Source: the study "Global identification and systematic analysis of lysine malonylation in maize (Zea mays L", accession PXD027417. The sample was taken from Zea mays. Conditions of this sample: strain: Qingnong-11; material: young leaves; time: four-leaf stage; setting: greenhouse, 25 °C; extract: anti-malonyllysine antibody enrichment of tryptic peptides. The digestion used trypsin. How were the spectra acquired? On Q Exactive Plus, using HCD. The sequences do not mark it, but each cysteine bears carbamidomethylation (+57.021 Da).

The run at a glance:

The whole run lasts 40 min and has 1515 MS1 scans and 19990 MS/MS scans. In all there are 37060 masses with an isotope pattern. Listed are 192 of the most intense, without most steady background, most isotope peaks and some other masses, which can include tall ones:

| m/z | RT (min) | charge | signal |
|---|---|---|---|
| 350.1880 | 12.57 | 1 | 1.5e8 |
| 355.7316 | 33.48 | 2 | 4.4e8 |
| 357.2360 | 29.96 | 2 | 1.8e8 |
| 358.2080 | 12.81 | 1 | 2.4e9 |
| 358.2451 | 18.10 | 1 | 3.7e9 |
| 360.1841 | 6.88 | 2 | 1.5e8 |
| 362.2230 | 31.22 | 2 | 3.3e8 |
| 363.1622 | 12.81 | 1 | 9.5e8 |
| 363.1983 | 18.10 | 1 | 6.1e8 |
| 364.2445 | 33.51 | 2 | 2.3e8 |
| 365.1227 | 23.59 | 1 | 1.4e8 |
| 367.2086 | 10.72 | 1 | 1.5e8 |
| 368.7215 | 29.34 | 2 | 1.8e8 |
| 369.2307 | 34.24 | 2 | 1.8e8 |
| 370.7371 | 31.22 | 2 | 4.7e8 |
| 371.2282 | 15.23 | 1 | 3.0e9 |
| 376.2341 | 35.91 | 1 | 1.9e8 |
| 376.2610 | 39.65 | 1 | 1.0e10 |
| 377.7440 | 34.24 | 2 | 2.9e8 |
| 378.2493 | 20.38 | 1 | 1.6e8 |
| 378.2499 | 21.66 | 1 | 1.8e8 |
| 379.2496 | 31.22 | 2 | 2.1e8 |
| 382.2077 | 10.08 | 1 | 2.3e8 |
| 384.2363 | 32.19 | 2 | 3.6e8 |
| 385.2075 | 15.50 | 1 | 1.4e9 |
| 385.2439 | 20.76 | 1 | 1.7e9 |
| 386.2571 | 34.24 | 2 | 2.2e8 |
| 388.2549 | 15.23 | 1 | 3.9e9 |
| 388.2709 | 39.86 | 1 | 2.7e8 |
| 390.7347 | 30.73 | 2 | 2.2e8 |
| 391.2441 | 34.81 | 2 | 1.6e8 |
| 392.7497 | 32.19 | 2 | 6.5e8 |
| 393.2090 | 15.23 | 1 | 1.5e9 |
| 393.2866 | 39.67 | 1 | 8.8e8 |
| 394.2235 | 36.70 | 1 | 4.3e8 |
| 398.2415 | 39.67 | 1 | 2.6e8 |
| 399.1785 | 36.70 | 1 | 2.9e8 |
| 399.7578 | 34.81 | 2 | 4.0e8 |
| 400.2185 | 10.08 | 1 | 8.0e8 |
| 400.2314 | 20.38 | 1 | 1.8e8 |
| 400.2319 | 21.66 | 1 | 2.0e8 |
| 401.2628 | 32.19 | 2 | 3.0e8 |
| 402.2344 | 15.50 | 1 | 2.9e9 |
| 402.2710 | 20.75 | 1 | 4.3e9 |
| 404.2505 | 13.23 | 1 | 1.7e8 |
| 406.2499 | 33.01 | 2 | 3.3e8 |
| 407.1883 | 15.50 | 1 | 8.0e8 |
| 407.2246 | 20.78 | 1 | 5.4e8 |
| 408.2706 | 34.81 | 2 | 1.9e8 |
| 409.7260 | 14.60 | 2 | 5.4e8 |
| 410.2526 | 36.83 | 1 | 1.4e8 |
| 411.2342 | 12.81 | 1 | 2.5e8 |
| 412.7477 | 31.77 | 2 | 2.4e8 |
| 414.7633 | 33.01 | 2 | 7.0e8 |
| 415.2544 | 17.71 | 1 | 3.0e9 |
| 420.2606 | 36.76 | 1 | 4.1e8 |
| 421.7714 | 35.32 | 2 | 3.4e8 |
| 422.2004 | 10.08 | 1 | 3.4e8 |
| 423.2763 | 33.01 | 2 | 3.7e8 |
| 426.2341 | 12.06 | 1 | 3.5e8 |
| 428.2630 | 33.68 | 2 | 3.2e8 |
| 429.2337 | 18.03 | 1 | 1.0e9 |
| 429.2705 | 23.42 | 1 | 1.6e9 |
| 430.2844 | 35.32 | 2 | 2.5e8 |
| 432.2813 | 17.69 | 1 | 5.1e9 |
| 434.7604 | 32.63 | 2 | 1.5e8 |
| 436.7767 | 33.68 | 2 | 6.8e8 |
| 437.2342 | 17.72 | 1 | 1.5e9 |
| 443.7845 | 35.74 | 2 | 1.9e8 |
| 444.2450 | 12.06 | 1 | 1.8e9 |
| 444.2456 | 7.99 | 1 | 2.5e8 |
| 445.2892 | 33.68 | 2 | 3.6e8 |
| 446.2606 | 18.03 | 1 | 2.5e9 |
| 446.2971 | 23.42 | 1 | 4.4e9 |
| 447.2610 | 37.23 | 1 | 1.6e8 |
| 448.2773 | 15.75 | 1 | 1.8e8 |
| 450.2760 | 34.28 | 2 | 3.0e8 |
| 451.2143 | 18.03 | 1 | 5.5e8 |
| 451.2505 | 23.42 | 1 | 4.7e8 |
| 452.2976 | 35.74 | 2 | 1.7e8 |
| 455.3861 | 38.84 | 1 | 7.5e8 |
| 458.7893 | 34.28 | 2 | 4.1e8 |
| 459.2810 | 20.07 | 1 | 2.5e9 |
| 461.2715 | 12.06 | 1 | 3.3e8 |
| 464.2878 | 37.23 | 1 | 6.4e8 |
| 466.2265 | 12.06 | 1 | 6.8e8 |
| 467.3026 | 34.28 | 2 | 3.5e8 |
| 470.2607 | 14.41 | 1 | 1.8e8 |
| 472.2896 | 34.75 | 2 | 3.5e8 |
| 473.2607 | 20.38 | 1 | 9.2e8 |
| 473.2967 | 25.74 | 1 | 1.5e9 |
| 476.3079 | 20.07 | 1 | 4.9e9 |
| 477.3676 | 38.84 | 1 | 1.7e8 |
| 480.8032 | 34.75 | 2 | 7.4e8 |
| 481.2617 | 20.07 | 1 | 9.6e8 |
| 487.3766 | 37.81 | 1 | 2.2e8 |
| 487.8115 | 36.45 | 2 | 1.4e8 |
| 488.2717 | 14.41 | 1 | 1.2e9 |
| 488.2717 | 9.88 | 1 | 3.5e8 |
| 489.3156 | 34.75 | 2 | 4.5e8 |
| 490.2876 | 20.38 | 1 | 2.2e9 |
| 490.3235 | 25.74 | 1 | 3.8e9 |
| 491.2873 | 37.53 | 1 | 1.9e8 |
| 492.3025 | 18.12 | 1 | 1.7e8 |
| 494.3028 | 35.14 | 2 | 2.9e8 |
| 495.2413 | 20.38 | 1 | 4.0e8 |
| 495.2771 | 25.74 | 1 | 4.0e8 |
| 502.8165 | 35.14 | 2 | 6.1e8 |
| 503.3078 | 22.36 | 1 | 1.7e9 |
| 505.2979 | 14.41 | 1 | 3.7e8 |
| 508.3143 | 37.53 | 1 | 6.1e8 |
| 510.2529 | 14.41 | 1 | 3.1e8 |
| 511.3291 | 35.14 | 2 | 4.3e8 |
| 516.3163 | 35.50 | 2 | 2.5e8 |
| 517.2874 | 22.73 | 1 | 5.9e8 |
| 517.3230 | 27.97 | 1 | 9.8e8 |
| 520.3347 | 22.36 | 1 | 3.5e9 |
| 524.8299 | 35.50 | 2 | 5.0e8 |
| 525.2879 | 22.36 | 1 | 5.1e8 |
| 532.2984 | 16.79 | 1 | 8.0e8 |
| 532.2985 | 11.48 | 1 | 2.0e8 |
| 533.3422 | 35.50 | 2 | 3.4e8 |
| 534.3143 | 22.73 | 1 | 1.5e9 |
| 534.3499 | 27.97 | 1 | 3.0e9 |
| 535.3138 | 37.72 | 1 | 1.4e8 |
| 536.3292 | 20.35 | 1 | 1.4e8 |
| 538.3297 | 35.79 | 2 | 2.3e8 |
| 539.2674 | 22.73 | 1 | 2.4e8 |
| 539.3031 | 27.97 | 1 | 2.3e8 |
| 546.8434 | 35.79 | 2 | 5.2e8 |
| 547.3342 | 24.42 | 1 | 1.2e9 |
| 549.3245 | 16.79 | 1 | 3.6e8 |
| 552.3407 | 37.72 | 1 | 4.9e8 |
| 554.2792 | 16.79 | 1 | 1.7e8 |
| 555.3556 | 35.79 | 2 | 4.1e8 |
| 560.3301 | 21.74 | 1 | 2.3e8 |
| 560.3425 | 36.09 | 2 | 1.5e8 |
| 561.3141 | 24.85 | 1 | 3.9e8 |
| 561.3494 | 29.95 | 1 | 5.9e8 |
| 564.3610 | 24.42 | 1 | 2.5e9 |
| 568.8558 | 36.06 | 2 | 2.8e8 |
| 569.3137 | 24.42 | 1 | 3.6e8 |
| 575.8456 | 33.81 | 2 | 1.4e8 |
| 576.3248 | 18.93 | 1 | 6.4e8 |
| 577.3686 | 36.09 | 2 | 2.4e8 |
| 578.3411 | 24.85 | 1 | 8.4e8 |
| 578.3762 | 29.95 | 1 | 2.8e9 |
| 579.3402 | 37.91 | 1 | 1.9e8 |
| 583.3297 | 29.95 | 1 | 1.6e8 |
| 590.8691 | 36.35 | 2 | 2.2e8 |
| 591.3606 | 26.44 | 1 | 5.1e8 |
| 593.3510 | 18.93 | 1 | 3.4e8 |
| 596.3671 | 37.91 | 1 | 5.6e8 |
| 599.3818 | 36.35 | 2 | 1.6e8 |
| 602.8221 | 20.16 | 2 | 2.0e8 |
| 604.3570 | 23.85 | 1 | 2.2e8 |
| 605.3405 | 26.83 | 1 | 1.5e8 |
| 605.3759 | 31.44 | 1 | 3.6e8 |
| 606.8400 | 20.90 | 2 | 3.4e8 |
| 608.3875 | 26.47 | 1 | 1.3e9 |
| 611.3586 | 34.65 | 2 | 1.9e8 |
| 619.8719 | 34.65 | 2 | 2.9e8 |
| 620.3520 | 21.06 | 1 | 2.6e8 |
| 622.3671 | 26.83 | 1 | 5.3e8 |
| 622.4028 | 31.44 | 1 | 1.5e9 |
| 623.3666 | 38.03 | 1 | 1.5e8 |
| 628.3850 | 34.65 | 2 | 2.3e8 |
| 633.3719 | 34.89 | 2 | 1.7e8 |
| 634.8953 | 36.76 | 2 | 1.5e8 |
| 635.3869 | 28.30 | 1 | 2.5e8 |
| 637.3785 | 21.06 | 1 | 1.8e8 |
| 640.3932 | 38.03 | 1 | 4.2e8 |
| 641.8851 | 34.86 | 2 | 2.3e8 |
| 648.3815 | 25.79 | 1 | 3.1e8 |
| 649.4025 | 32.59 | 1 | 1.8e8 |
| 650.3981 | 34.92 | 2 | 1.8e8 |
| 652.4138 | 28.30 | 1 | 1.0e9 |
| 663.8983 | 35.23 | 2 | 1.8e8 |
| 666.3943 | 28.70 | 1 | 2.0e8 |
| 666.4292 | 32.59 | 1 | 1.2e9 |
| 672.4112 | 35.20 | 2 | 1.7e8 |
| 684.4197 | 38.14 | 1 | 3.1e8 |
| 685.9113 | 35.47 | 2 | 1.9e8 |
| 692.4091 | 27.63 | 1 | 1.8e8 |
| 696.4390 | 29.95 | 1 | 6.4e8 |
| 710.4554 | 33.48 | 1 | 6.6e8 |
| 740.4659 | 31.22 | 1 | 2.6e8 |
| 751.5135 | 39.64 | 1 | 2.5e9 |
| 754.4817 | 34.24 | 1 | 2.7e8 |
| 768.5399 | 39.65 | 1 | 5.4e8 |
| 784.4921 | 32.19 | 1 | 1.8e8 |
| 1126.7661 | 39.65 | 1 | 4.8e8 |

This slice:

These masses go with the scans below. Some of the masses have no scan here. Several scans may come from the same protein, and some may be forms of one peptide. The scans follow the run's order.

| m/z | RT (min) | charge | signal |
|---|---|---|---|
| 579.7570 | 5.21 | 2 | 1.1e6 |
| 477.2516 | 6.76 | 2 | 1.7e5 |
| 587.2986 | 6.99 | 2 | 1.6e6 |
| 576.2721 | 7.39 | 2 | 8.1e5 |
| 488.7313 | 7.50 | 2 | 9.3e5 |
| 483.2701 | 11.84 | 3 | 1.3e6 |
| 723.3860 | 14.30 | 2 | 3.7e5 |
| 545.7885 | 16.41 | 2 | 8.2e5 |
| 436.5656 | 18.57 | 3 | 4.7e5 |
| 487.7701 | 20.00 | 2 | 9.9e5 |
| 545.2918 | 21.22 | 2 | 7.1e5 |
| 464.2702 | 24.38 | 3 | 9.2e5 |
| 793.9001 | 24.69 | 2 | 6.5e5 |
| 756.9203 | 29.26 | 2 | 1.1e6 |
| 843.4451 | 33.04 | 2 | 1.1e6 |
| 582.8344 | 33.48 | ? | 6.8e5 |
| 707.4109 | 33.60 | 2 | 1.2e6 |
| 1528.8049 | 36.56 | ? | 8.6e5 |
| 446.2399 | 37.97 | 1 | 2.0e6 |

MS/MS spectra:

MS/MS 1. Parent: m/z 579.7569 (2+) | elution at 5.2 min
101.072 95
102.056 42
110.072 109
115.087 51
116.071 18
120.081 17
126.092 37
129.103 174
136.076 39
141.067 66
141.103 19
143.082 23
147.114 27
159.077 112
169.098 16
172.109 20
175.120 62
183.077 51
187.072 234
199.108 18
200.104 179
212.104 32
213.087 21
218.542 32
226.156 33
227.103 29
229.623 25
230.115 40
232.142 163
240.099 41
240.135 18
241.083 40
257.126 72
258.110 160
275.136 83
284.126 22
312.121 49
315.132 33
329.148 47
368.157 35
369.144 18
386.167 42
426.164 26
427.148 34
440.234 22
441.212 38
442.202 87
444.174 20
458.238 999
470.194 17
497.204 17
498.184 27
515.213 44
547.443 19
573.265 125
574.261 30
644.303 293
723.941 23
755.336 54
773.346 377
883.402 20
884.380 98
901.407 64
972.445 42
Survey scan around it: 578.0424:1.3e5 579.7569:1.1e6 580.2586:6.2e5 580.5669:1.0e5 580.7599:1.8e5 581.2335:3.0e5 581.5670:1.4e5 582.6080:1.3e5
Potential peptides:
* ADAQEADPEGR 0.99
From: Thylakoid lumenal protein, chloroplastic (Zm00014a_005181, A0A3L6FY96)
Labelled peaks: [(458.238, "y4"), (773.346, "y7"), (644.303, "y6"), (187.072, "b2"), (200.104, "int. AQ"), (232.142, "y2"), (258.110, "b3"), (573.265, "y5"), (159.077, "a2"), (884.380, "y8-NH3"), (101.072, "Q immonium"), (442.202, "y8-H2O++"), (901.407, "y8"), (175.120, "y1"), (755.336, "y7-H2O"), (329.148, "int. AQE"), (515.213, "b5"), (386.167, "b4"), (102.056, "E immonium"), (972.445, "y9"), (240.099, "b3-H2O"), (230.115, "a3"), (441.212, "y4-NH3"), (368.157, "b4-H2O"), (315.132, "int. DAQ"), (574.261, "y5 isotope"), (227.103, "int. PE"), (498.184, "b5-NH3"), (440.234, "y4-H2O"), (284.126, "int. ADP"), (213.087, "int. DP"), (444.174, "int. DAQE"), (172.109, "int. AQ-CO"), (883.402, "y8-H2O"), (369.144, "b4-NH3"), (199.108, "int. PE-CO"), (497.204, "b5-H2O")]

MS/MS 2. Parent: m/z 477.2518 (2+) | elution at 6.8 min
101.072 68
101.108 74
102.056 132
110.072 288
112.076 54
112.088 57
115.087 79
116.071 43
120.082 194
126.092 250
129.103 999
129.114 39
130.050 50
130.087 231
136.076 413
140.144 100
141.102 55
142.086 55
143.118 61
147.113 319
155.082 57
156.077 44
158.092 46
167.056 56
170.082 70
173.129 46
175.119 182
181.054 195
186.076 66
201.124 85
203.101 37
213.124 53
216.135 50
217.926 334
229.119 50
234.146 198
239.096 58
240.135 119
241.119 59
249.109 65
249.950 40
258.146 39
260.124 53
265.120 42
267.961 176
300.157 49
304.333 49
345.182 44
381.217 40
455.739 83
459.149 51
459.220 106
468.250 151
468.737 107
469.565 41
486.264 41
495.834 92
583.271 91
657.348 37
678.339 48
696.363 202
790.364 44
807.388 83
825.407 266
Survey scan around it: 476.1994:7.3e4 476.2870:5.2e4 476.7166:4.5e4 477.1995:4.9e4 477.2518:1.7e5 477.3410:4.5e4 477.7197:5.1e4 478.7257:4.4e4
Potential peptides:
* KEIDSFSK 0.98
From: Thylakoid lumenal protein, chloroplastic (Zm00014a_005181, A0A3L6FY96)
Labelled peaks: [(129.103, "y1-H2O"), (147.113, "y1"), (825.407, "y7"), (130.087, "y1-NH3"), (696.363, "y6"), (234.146, "y2"), (120.082, "F immonium"), (468.250, "y4"), (102.056, "E immonium"), (240.135, "b2-H2O"), (468.737, "parent-NH3++"), (583.271, "y5"), (807.388, "b7"), (101.108, "a1"), (241.119, "b2-NH3"), (216.135, "y2-H2O"), (678.339, "y6-H2O"), (790.364, "b7-NH3"), (486.264, "b4"), (381.217, "y3"), (258.146, "b2")]

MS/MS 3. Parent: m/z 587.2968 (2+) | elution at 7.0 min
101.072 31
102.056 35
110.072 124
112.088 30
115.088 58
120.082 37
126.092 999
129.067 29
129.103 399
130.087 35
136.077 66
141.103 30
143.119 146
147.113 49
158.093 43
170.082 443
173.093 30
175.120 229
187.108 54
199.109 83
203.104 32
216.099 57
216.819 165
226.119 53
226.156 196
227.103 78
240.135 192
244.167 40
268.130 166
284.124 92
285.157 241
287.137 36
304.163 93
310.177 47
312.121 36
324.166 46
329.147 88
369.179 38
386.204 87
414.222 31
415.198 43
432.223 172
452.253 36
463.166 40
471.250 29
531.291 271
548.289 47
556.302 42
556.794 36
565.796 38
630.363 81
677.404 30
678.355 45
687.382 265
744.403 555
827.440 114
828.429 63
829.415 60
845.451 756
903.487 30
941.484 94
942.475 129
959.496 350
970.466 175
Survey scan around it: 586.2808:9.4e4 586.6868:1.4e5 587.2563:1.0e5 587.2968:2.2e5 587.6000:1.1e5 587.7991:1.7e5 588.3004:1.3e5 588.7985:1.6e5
Potential peptides:
* K[Malonyl]NTGGVVQER 0.99
From: Polyadenylate-binding protein RBP45C (ZEAMMB73_Zm00001d002244, A0A1D6DYK5)
Labelled peaks: [(845.451, "y8"), (744.403, "y7"), (959.496, "y9"), (531.291, "y4"), (687.382, "y6"), (175.120, "y1"), (432.223, "y3"), (942.475, "y9-NH3"), (827.440, "y8-H2O"), (941.484, "y9-H2O"), (304.163, "y2"), (329.147, "b2"), (630.363, "y5"), (828.429, "y8-NH3"), (216.099, "int. NT"), (187.108, "a1"), (158.093, "y1-NH3"), (415.198, "y3-NH3"), (287.137, "y2-NH3"), (312.121, "b2-NH3"), (102.056, "E immonium"), (101.072, "Q immonium"), (112.088, "R-NH3 immonium"), (471.250, "y9-H2O++")]

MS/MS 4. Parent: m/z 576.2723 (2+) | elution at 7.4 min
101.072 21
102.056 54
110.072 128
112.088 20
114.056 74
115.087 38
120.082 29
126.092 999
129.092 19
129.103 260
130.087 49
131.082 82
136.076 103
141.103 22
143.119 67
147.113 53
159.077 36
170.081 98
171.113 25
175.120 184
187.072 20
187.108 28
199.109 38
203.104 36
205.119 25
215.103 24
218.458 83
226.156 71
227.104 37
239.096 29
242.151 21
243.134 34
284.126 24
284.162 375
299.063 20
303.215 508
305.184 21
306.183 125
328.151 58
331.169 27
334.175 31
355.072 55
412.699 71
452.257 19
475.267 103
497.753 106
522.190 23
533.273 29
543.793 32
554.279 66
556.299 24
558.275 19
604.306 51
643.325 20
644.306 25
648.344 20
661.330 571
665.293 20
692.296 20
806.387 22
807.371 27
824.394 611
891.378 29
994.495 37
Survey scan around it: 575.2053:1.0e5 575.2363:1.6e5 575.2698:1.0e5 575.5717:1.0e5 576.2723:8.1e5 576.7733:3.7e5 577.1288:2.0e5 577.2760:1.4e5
Potential peptides:
* [Acetyl]-AK[Malonyl]YGEGDKR 0.99
From: Activator of 90 kDa heat shock protein ATPase (LOC100285418, B4FNW7)
Labelled peaks: [(824.394, "y7"), (661.330, "y6"), (303.215, "y2"), (175.120, "y1"), (475.267, "y4"), (136.076, "Y immonium"), (114.056, "b1"), (412.699, "y7++"), (328.151, "b2"), (102.056, "E immonium"), (604.306, "y5"), (159.077, "int. GE-CO"), (807.371, "y7-NH3"), (331.169, "y6++"), (644.306, "y6-NH3"), (806.387, "y7-H2O"), (187.072, "int. GE"), (112.088, "R-NH3 immonium"), (643.325, "y6-H2O")]

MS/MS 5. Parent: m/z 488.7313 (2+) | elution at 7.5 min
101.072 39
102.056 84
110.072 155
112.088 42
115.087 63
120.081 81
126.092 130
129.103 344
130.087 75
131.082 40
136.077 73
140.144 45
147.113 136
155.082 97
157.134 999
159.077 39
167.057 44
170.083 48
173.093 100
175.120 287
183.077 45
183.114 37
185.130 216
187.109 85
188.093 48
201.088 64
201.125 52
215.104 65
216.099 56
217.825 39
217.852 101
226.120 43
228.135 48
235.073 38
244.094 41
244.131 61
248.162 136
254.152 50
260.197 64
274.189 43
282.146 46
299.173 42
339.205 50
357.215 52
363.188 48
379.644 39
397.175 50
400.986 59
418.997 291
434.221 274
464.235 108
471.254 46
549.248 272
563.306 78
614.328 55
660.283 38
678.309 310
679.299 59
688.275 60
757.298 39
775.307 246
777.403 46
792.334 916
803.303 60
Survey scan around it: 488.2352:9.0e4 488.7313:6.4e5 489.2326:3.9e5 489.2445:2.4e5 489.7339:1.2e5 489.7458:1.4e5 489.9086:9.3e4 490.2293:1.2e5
Potential peptides:
* ALNEDCVR 0.99
From: Asparagine synthetase [glutamine-hydrolyzing] (Zm00014a_029558, A0A317Y909)
Labelled peaks: [(157.134, "a2"), (792.334, "y6"), (175.120, "y1"), (434.221, "y3"), (549.248, "y4"), (775.307, "y6-NH3"), (185.130, "b2"), (102.056, "E immonium"), (216.099, "int. NE-CO"), (228.135, "int. LN"), (282.146, "b3-NH3"), (274.189, "y2"), (299.173, "b3"), (112.088, "R-NH3 immonium"), (244.094, "int. NE"), (660.283, "y5-H2O")]

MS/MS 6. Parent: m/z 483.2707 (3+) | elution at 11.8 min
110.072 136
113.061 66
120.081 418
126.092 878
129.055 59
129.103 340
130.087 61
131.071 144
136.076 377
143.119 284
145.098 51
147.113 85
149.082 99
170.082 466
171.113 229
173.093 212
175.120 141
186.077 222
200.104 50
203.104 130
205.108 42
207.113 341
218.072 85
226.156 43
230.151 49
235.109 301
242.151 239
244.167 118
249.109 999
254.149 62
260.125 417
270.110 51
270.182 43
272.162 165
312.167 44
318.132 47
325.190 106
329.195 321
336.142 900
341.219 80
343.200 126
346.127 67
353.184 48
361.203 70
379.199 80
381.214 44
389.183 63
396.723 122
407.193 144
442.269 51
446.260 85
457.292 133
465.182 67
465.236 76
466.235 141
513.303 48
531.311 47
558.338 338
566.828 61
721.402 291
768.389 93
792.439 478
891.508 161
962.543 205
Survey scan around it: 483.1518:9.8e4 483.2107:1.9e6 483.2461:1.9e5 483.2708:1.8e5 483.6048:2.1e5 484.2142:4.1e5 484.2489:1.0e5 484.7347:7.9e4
Potential peptides:
* K[Malonyl]TAVAVAYTKPGR 0.99
From: 40S ribosomal protein S16 (RPS16A_3, A0A3L6FDU2)
Labelled peaks: [(792.439, "y7"), (136.076, "Y immonium"), (558.338, "y5"), (329.195, "y3"), (721.402, "y6"), (242.151, "int. AVA"), (962.543, "y9"), (272.162, "int. TAV"), (891.508, "y8"), (175.120, "y1"), (457.292, "y4"), (343.200, "int. TAVA"), (396.723, "y7++"), (446.260, "y8++"), (341.219, "int. AVAV"), (361.203, "y6++"), (254.149, "int. TAV-H2O"), (566.828, "y11++"), (531.311, "y10++"), (312.167, "y3-NH3"), (270.182, "int. VAV")]

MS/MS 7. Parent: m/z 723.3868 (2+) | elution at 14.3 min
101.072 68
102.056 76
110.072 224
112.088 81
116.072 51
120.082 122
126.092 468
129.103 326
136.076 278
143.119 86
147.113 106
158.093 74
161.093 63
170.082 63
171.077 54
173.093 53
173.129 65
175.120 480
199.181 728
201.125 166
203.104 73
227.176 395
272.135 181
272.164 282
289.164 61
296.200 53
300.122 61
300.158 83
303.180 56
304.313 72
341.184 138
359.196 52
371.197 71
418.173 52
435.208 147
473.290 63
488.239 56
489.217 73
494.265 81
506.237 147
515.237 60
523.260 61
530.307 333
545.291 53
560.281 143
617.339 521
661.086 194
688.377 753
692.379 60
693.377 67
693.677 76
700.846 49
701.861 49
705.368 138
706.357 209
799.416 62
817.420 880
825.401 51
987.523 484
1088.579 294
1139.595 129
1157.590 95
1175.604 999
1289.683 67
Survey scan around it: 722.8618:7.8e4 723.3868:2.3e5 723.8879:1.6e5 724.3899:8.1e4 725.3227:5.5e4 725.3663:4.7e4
Potential peptides:
* ILSTK[Malonyl]EASGGLQR 0.98
From: Protein KINESIN LIGHT CHAIN-RELATED 1 (KLCR1_1, A0A3L6F188)
Labelled peaks: [(817.420, "y8"), (688.377, "y7"), (199.181, "a2"), (617.339, "y6"), (175.120, "y1"), (227.176, "b2"), (530.307, "y5"), (112.088, "R-NH3 immonium"), (102.056, "E immonium"), (158.093, "y1-NH3"), (101.072, "Q immonium"), (473.290, "y4"), (799.416, "y8-H2O"), (303.180, "y2"), (296.200, "b3-H2O")]

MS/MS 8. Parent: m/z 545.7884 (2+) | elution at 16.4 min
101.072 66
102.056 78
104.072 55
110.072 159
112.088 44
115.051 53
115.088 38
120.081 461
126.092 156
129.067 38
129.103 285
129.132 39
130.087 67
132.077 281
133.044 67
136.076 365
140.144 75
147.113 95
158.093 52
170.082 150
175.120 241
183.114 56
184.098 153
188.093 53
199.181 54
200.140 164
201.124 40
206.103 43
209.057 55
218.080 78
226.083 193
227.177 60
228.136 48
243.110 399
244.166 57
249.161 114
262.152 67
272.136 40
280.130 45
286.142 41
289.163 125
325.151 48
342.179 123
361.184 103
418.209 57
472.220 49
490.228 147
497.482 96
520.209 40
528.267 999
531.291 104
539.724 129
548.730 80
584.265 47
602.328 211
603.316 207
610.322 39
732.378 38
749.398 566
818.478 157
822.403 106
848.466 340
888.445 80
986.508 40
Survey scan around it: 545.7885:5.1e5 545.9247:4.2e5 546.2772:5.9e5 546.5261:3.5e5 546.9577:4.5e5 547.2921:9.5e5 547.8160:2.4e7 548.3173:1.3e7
Potential peptides:
* NQVFAIENR 0.99
From: Rieske domain-containing protein (Zm00014a_043379, A0A8J8Y9W0)
Labelled peaks: [(749.398, "y6"), (120.081, "F immonium"), (243.110, "b2"), (848.466, "y7"), (175.120, "y1"), (602.328, "y5"), (226.083, "b2-NH3"), (289.163, "y2"), (342.179, "b3"), (531.291, "y4"), (102.056, "E immonium"), (101.072, "Q immonium"), (418.209, "y3"), (158.093, "y1-NH3"), (472.220, "b4-NH3"), (325.151, "b3-NH3"), (112.088, "R-NH3 immonium"), (272.136, "y2-NH3"), (732.378, "y6-NH3")]

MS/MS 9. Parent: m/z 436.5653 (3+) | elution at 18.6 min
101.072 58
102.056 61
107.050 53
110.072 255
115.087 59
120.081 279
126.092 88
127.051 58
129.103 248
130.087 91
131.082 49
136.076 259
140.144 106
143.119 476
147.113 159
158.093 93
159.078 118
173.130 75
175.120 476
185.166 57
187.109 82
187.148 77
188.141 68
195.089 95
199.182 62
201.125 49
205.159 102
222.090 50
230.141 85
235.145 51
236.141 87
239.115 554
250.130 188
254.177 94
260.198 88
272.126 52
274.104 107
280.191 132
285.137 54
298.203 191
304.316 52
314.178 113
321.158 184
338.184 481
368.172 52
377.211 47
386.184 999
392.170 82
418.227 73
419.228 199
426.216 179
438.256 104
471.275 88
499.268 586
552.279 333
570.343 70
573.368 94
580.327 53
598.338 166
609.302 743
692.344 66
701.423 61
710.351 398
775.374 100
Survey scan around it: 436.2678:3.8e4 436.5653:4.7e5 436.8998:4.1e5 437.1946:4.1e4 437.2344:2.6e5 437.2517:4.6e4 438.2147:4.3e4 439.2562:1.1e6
Potential peptides:
* THFLVTGDVYR 0.99
From: phenylalanine--tRNA ligase (ZEAMMB73_Zm00001d012787, A0A1D6GCF3)
Labelled peaks: [(386.184, "b3"), (609.302, "y5"), (499.268, "b4"), (239.115, "b2"), (338.184, "y2"), (175.120, "y1"), (710.351, "y6"), (552.279, "y4"), (120.081, "F immonium"), (136.076, "Y immonium"), (110.072, "H immonium"), (321.158, "y2-NH3"), (598.338, "b5"), (159.078, "int. TG"), (274.104, "int. TGD"), (158.093, "y1-NH3"), (471.275, "a4"), (173.130, "int. VT-CO"), (570.343, "a5"), (692.344, "y6-H2O"), (285.137, "int. HF"), (580.327, "b5-H2O"), (272.126, "int. GDV"), (368.172, "b3-H2O"), (201.125, "int. VT"), (131.082, "int. TG-CO")]

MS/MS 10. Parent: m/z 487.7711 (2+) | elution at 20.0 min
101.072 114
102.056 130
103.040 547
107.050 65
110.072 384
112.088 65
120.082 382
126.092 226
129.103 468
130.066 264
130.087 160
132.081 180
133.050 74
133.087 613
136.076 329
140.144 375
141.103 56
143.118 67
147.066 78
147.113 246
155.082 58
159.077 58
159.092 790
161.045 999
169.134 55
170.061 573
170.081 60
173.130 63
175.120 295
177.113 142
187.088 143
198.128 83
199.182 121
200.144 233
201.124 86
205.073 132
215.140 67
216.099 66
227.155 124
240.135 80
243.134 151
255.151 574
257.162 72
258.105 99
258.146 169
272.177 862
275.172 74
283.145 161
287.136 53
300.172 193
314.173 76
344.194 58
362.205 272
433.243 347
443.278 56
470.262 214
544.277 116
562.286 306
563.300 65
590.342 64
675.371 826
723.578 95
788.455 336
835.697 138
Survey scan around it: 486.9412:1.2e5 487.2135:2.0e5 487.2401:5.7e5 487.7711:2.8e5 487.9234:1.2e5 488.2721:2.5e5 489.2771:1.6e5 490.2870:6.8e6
Potential peptides:
* WLLEASQK 0.99
From: Small ribosomal subunit protein uS7cz/uS7cy (rps7-A, P12339)
Labelled peaks: [(272.177, "a2"), (675.371, "y6"), (159.092, "W immonium"), (129.103, "y1-H2O"), (433.243, "y4"), (788.455, "y7"), (562.286, "y5"), (362.205, "y3"), (147.113, "y1"), (300.172, "b2"), (258.146, "y2-NH3"), (130.087, "y1-NH3"), (102.056, "E immonium"), (544.277, "y5-H2O"), (101.072, "Q immonium"), (314.173, "int. LEA"), (275.172, "y2"), (257.162, "y2-H2O"), (344.194, "y3-H2O"), (287.136, "int. ASQ")]

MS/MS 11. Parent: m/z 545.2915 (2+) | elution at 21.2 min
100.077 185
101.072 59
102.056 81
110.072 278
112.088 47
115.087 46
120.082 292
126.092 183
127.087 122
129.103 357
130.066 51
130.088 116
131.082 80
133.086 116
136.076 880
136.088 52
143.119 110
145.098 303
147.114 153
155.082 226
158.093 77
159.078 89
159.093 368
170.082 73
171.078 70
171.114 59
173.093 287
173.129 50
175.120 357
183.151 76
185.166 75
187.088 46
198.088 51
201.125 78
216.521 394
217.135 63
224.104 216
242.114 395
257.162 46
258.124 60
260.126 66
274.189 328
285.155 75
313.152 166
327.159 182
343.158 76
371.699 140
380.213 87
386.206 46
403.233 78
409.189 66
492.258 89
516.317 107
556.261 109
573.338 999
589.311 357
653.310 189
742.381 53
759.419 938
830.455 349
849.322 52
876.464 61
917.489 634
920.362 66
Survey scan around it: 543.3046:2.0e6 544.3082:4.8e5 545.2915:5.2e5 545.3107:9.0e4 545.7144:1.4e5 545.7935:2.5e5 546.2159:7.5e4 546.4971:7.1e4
Potential peptides:
* ATSAWGLEVR 0.99
From: Asparagine synthetase [glutamine-hydrolyzing] (Zm00014a_029558, A0A317Y909)
Labelled peaks: [(573.338, "y5"), (759.419, "y6"), (917.489, "y8"), (242.114, "b3-H2O"), (159.093, "W immonium"), (175.120, "y1"), (830.455, "y7"), (274.189, "y2"), (145.098, "a2"), (173.093, "b2"), (155.082, "b2-H2O"), (313.152, "b4-H2O"), (371.699, "y6-NH3++"), (143.119, "int. GL-CO"), (516.317, "y4"), (159.078, "int. SA"), (380.213, "y6++"), (102.056, "E immonium"), (131.082, "int. SA-CO"), (403.233, "y3"), (158.093, "y1-NH3"), (260.126, "b3"), (258.124, "int. AW"), (171.114, "int. GL"), (112.088, "R-NH3 immonium"), (257.162, "y2-NH3"), (386.206, "y3-NH3")]

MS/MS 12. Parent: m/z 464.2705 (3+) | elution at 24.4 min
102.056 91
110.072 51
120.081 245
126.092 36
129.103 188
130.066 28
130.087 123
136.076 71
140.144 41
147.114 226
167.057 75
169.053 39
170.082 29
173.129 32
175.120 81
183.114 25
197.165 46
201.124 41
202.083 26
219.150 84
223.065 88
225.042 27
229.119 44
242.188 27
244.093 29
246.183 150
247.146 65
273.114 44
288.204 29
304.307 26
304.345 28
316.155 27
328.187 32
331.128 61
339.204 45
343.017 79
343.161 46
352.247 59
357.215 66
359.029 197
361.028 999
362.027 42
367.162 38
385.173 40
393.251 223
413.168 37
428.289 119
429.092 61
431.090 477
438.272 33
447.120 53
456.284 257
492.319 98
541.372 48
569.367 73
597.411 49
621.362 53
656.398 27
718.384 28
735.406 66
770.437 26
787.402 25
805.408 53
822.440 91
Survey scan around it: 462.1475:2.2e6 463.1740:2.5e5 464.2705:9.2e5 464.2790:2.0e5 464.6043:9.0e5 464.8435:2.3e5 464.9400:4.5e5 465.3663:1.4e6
Potential peptides:
* KLDVLSNEVFVK 0.99
From: Fructose-1,6-bisphosphatase, cytosolic (LOC100273700, B4FUZ3)
Labelled peaks: [(456.284, "b4"), (120.081, "F immonium"), (147.114, "y1"), (393.251, "y3"), (129.103, "y1-H2O"), (246.183, "y2"), (130.087, "y1-NH3"), (428.289, "a4"), (492.319, "y4"), (102.056, "E immonium"), (822.440, "y7"), (569.367, "b5"), (357.215, "b3"), (735.406, "y6"), (331.128, "int. SNE"), (805.408, "y7-NH3"), (621.362, "y5"), (541.372, "a5"), (343.161, "int. NEV"), (339.204, "b3-H2O"), (438.272, "b4-H2O"), (328.187, "int. LDV"), (718.384, "y6-NH3"), (242.188, "b2"), (656.398, "b6"), (770.437, "b7")]

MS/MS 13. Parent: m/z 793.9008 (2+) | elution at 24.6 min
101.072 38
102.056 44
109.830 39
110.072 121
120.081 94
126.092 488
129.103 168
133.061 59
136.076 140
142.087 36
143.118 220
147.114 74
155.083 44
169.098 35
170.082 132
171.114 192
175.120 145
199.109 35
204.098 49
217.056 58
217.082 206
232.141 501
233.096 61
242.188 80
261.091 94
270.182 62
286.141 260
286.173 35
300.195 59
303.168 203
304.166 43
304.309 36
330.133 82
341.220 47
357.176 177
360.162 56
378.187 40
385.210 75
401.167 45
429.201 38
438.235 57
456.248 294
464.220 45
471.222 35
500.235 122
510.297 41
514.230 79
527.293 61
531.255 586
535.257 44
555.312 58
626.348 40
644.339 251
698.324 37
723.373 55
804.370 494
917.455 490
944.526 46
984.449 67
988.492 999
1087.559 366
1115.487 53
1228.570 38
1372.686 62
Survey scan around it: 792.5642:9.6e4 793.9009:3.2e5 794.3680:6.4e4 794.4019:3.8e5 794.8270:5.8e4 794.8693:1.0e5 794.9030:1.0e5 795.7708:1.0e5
Potential peptides:
* VADK[Malonyl]VALCLPSDGR 0.99
From: Eukaryotic aspartyl protease family protein (ZEAMMB73_Zm00001d007753, A0A1D6F8J3)
Labelled peaks: [(988.492, "y9"), (531.255, "y5"), (232.141, "y2"), (804.370, "y7"), (917.455, "y8"), (1087.559, "y10"), (286.141, "b3"), (644.339, "y6"), (143.118, "a2"), (171.114, "b2"), (175.120, "y1"), (500.235, "b4"), (330.133, "int. DK[Malonyl]"), (514.230, "y5-NH3"), (385.210, "int. K[Malonyl]VA"), (401.167, "int. ADK[Malonyl]"), (429.201, "int. DK[Malonyl]V"), (698.324, "b13-NH3++")]

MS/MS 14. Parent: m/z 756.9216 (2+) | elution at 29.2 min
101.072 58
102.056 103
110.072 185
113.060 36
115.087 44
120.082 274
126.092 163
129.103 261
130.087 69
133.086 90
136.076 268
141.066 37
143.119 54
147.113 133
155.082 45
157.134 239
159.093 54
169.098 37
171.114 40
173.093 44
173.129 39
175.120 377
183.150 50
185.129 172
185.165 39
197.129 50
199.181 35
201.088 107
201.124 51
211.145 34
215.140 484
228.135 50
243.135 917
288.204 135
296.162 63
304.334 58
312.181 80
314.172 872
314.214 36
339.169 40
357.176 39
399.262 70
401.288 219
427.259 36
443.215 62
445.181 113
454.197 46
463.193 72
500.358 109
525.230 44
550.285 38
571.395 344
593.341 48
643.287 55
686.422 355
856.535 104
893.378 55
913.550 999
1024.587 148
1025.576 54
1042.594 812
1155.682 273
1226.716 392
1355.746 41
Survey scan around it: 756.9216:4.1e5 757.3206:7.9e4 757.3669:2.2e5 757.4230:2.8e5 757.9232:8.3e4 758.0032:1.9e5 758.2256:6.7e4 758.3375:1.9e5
Potential peptides:
* LEALEGK[Malonyl]DAVLLR 0.95
From: Thioredoxin-like protein Clot (ZEAMMB73_Zm00001d045893, A0A1D6NZQ3)
Labelled peaks: [(243.135, "b2"), (314.172, "b3"), (215.140, "a2"), (175.120, "y1"), (686.422, "y6"), (571.395, "y5"), (401.288, "y3"), (288.204, "y2"), (500.358, "y4"), (102.056, "E immonium"), (399.262, "a4"), (296.162, "b3-H2O"), (443.215, "int. EALE"), (427.259, "b4")]

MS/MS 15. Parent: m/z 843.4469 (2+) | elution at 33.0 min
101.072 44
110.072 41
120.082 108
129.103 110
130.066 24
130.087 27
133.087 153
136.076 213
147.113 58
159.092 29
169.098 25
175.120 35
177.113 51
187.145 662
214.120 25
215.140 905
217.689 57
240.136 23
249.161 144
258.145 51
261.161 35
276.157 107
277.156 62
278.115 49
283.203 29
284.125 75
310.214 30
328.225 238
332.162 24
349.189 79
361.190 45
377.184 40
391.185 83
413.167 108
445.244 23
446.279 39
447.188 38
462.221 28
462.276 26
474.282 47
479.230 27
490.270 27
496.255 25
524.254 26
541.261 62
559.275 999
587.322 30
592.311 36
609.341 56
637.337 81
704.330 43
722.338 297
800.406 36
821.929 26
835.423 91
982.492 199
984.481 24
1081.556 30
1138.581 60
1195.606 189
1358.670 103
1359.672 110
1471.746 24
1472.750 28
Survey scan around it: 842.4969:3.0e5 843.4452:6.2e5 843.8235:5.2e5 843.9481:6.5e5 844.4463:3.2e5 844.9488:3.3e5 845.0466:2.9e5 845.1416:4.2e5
Potential peptides:
* TLLYGGVFLYPADEK 0.99
From: Fructose-1,6-bisphosphatase, cytosolic (LOC100273700, B4FUZ3)
Labelled peaks: [(559.275, "y5"), (215.140, "b2"), (187.145, "a2"), (722.338, "y6"), (328.225, "b3"), (136.076, "Y immonium"), (982.492, "y8"), (1195.606, "y11"), (249.161, "int. LY-CO"), (129.103, "y1-H2O"), (1359.672, "y12 isotope"), (120.082, "F immonium"), (413.167, "int. PADE"), (276.157, "y2"), (1358.670, "y12"), (835.423, "y7"), (391.185, "y3"), (284.125, "int. PAD"), (277.156, "int. LY"), (1138.581, "y10"), (147.113, "y1"), (258.145, "y2-H2O"), (278.115, "int. YGG"), (361.190, "int. GGVF"), (704.330, "y6-H2O"), (377.184, "int. YGGV"), (447.188, "int. YPAD"), (261.161, "int. FL"), (1081.556, "y9"), (310.214, "b3-H2O"), (587.322, "b6-H2O"), (462.221, "y4"), (1472.750, "y13 isotope"), (130.087, "y1-NH3"), (214.120, "int. GGV"), (169.098, "int. PA"), (1471.746, "y13"), (332.162, "int. YPA"), (445.244, "int. LYPA")]

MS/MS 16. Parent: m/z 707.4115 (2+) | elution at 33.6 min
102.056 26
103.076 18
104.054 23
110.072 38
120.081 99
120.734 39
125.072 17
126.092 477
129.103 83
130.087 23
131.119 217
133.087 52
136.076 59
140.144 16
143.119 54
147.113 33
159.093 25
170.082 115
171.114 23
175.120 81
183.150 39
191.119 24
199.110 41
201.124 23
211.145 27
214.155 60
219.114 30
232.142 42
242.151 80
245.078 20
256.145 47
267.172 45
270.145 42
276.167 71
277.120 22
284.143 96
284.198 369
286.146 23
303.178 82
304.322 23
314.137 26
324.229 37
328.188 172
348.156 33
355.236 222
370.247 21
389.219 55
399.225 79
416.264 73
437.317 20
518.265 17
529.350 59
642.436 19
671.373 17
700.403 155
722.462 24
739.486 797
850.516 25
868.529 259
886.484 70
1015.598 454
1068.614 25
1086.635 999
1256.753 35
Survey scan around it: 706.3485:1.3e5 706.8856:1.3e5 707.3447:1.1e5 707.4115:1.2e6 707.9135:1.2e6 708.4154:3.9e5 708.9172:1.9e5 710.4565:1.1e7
Potential peptides:
* LK[Malonyl]AFEPILLAGR 0.99
From: 40S ribosomal protein S16 (RPS16A_3, A0A3L6FDU2)
Labelled peaks: [(1086.635, "y10"), (739.486, "y7"), (1015.598, "y9"), (868.529, "y8"), (355.236, "int. LLAG"), (328.188, "b2"), (120.081, "F immonium"), (303.178, "y3"), (175.120, "y1"), (242.151, "int. LAG"), (399.225, "b3"), (416.264, "y4"), (529.350, "y5"), (232.142, "y2"), (183.150, "int. PI-CO"), (324.229, "int. PIL"), (348.156, "int. AFE"), (219.114, "int. AF"), (211.145, "int. PI"), (102.056, "E immonium"), (850.516, "y8-H2O"), (722.462, "y7-NH3"), (191.119, "int. AF-CO"), (286.146, "int. K[Malonyl]A"), (277.120, "int. FE"), (370.247, "y7++"), (437.317, "int. PILL"), (642.436, "y6")]

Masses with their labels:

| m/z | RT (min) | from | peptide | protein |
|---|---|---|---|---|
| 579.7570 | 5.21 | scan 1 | ADAQEADPEGR | Thylakoid lumenal protein, chloroplastic (A0A3L6FY96) |
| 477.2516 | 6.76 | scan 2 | KEIDSFSK | Thylakoid lumenal protein, chloroplastic (A0A3L6FY96) |
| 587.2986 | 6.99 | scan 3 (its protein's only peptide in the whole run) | K[Malonyl]NTGGVVQER | Polyadenylate-binding protein RBP45C (A0A1D6DYK5) (rests on one peptide) |
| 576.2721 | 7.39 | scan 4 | [Acetyl]-AK[Malonyl]YGEGDKR | Activator of 90 kDa heat shock protein ATPase (B4FNW7) |
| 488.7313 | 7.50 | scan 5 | ALNEDCVR | Asparagine synthetase [glutamine-hydrolyzing] (A0A317Y909) |
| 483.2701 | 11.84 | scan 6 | K[Malonyl]TAVAVAYTKPGR | 40S ribosomal protein S16 (A0A3L6FDU2) |
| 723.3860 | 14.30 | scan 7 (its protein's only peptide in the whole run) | ILSTK[Malonyl]EASGGLQR | Protein KINESIN LIGHT CHAIN-RELATED 1 (A0A3L6F188) (rests on one peptide) |
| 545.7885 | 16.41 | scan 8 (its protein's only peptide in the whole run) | NQVFAIENR | Rieske domain-containing protein (A0A8J8Y9W0) (rests on one peptide) |
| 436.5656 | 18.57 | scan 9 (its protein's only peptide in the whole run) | THFLVTGDVYR | phenylalanine--tRNA ligase (A0A1D6GCF3) (rests on one peptide) |
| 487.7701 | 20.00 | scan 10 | WLLEASQK | rps7-A |
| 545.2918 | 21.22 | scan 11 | ATSAWGLEVR | Asparagine synthetase [glutamine-hydrolyzing] (A0A317Y909) |
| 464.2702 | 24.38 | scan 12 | KLDVLSNEVFVK | Fructose-1,6-bisphosphatase, cytosolic (B4FUZ3) |
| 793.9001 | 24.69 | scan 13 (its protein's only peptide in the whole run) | VADK[Malonyl]VALCLPSDGR | Eukaryotic aspartyl protease family protein (A0A1D6F8J3) (rests on one peptide) |
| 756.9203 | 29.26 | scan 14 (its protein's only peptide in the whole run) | LEALEGK[Malonyl]DAVLLR | Thioredoxin-like protein Clot (A0A1D6NZQ3) (rests on one peptide) |
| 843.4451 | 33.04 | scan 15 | TLLYGGVFLYPADEK | Fructose-1,6-bisphosphatase, cytosolic (B4FUZ3) |
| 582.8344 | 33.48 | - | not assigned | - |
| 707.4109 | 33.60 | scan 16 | LK[Malonyl]AFEPILLAGR | 40S ribosomal protein S16 (A0A3L6FDU2) |
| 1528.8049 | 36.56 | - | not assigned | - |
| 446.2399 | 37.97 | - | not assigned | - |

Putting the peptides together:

- Scans 1 and 2: 2 peptides of Thylakoid lumenal protein, chloroplastic (Zm00014a_005181, A0A3L6FY96). These scans cover residues 256-263 and 323-333 of its 439 residues.
- Scans 5 and 11: 2 peptides of Asparagine synthetase [glutamine-hydrolyzing] (Zm00014a_029558, A0A317Y909). These scans cover residues 164-171 and 387-396 of its 588 residues.
- Scans 6 and 16: 2 peptides of 40S ribosomal protein S16 (RPS16A_3, A0A3L6FDU2). These scans cover residues 20-32 and 52-63 of its 149 residues.
- Scans 12 and 15: 2 peptides of Fructose-1,6-bisphosphatase, cytosolic (LOC100273700, B4FUZ3). These scans cover residues 75-86 and 258-272 of its 345 residues.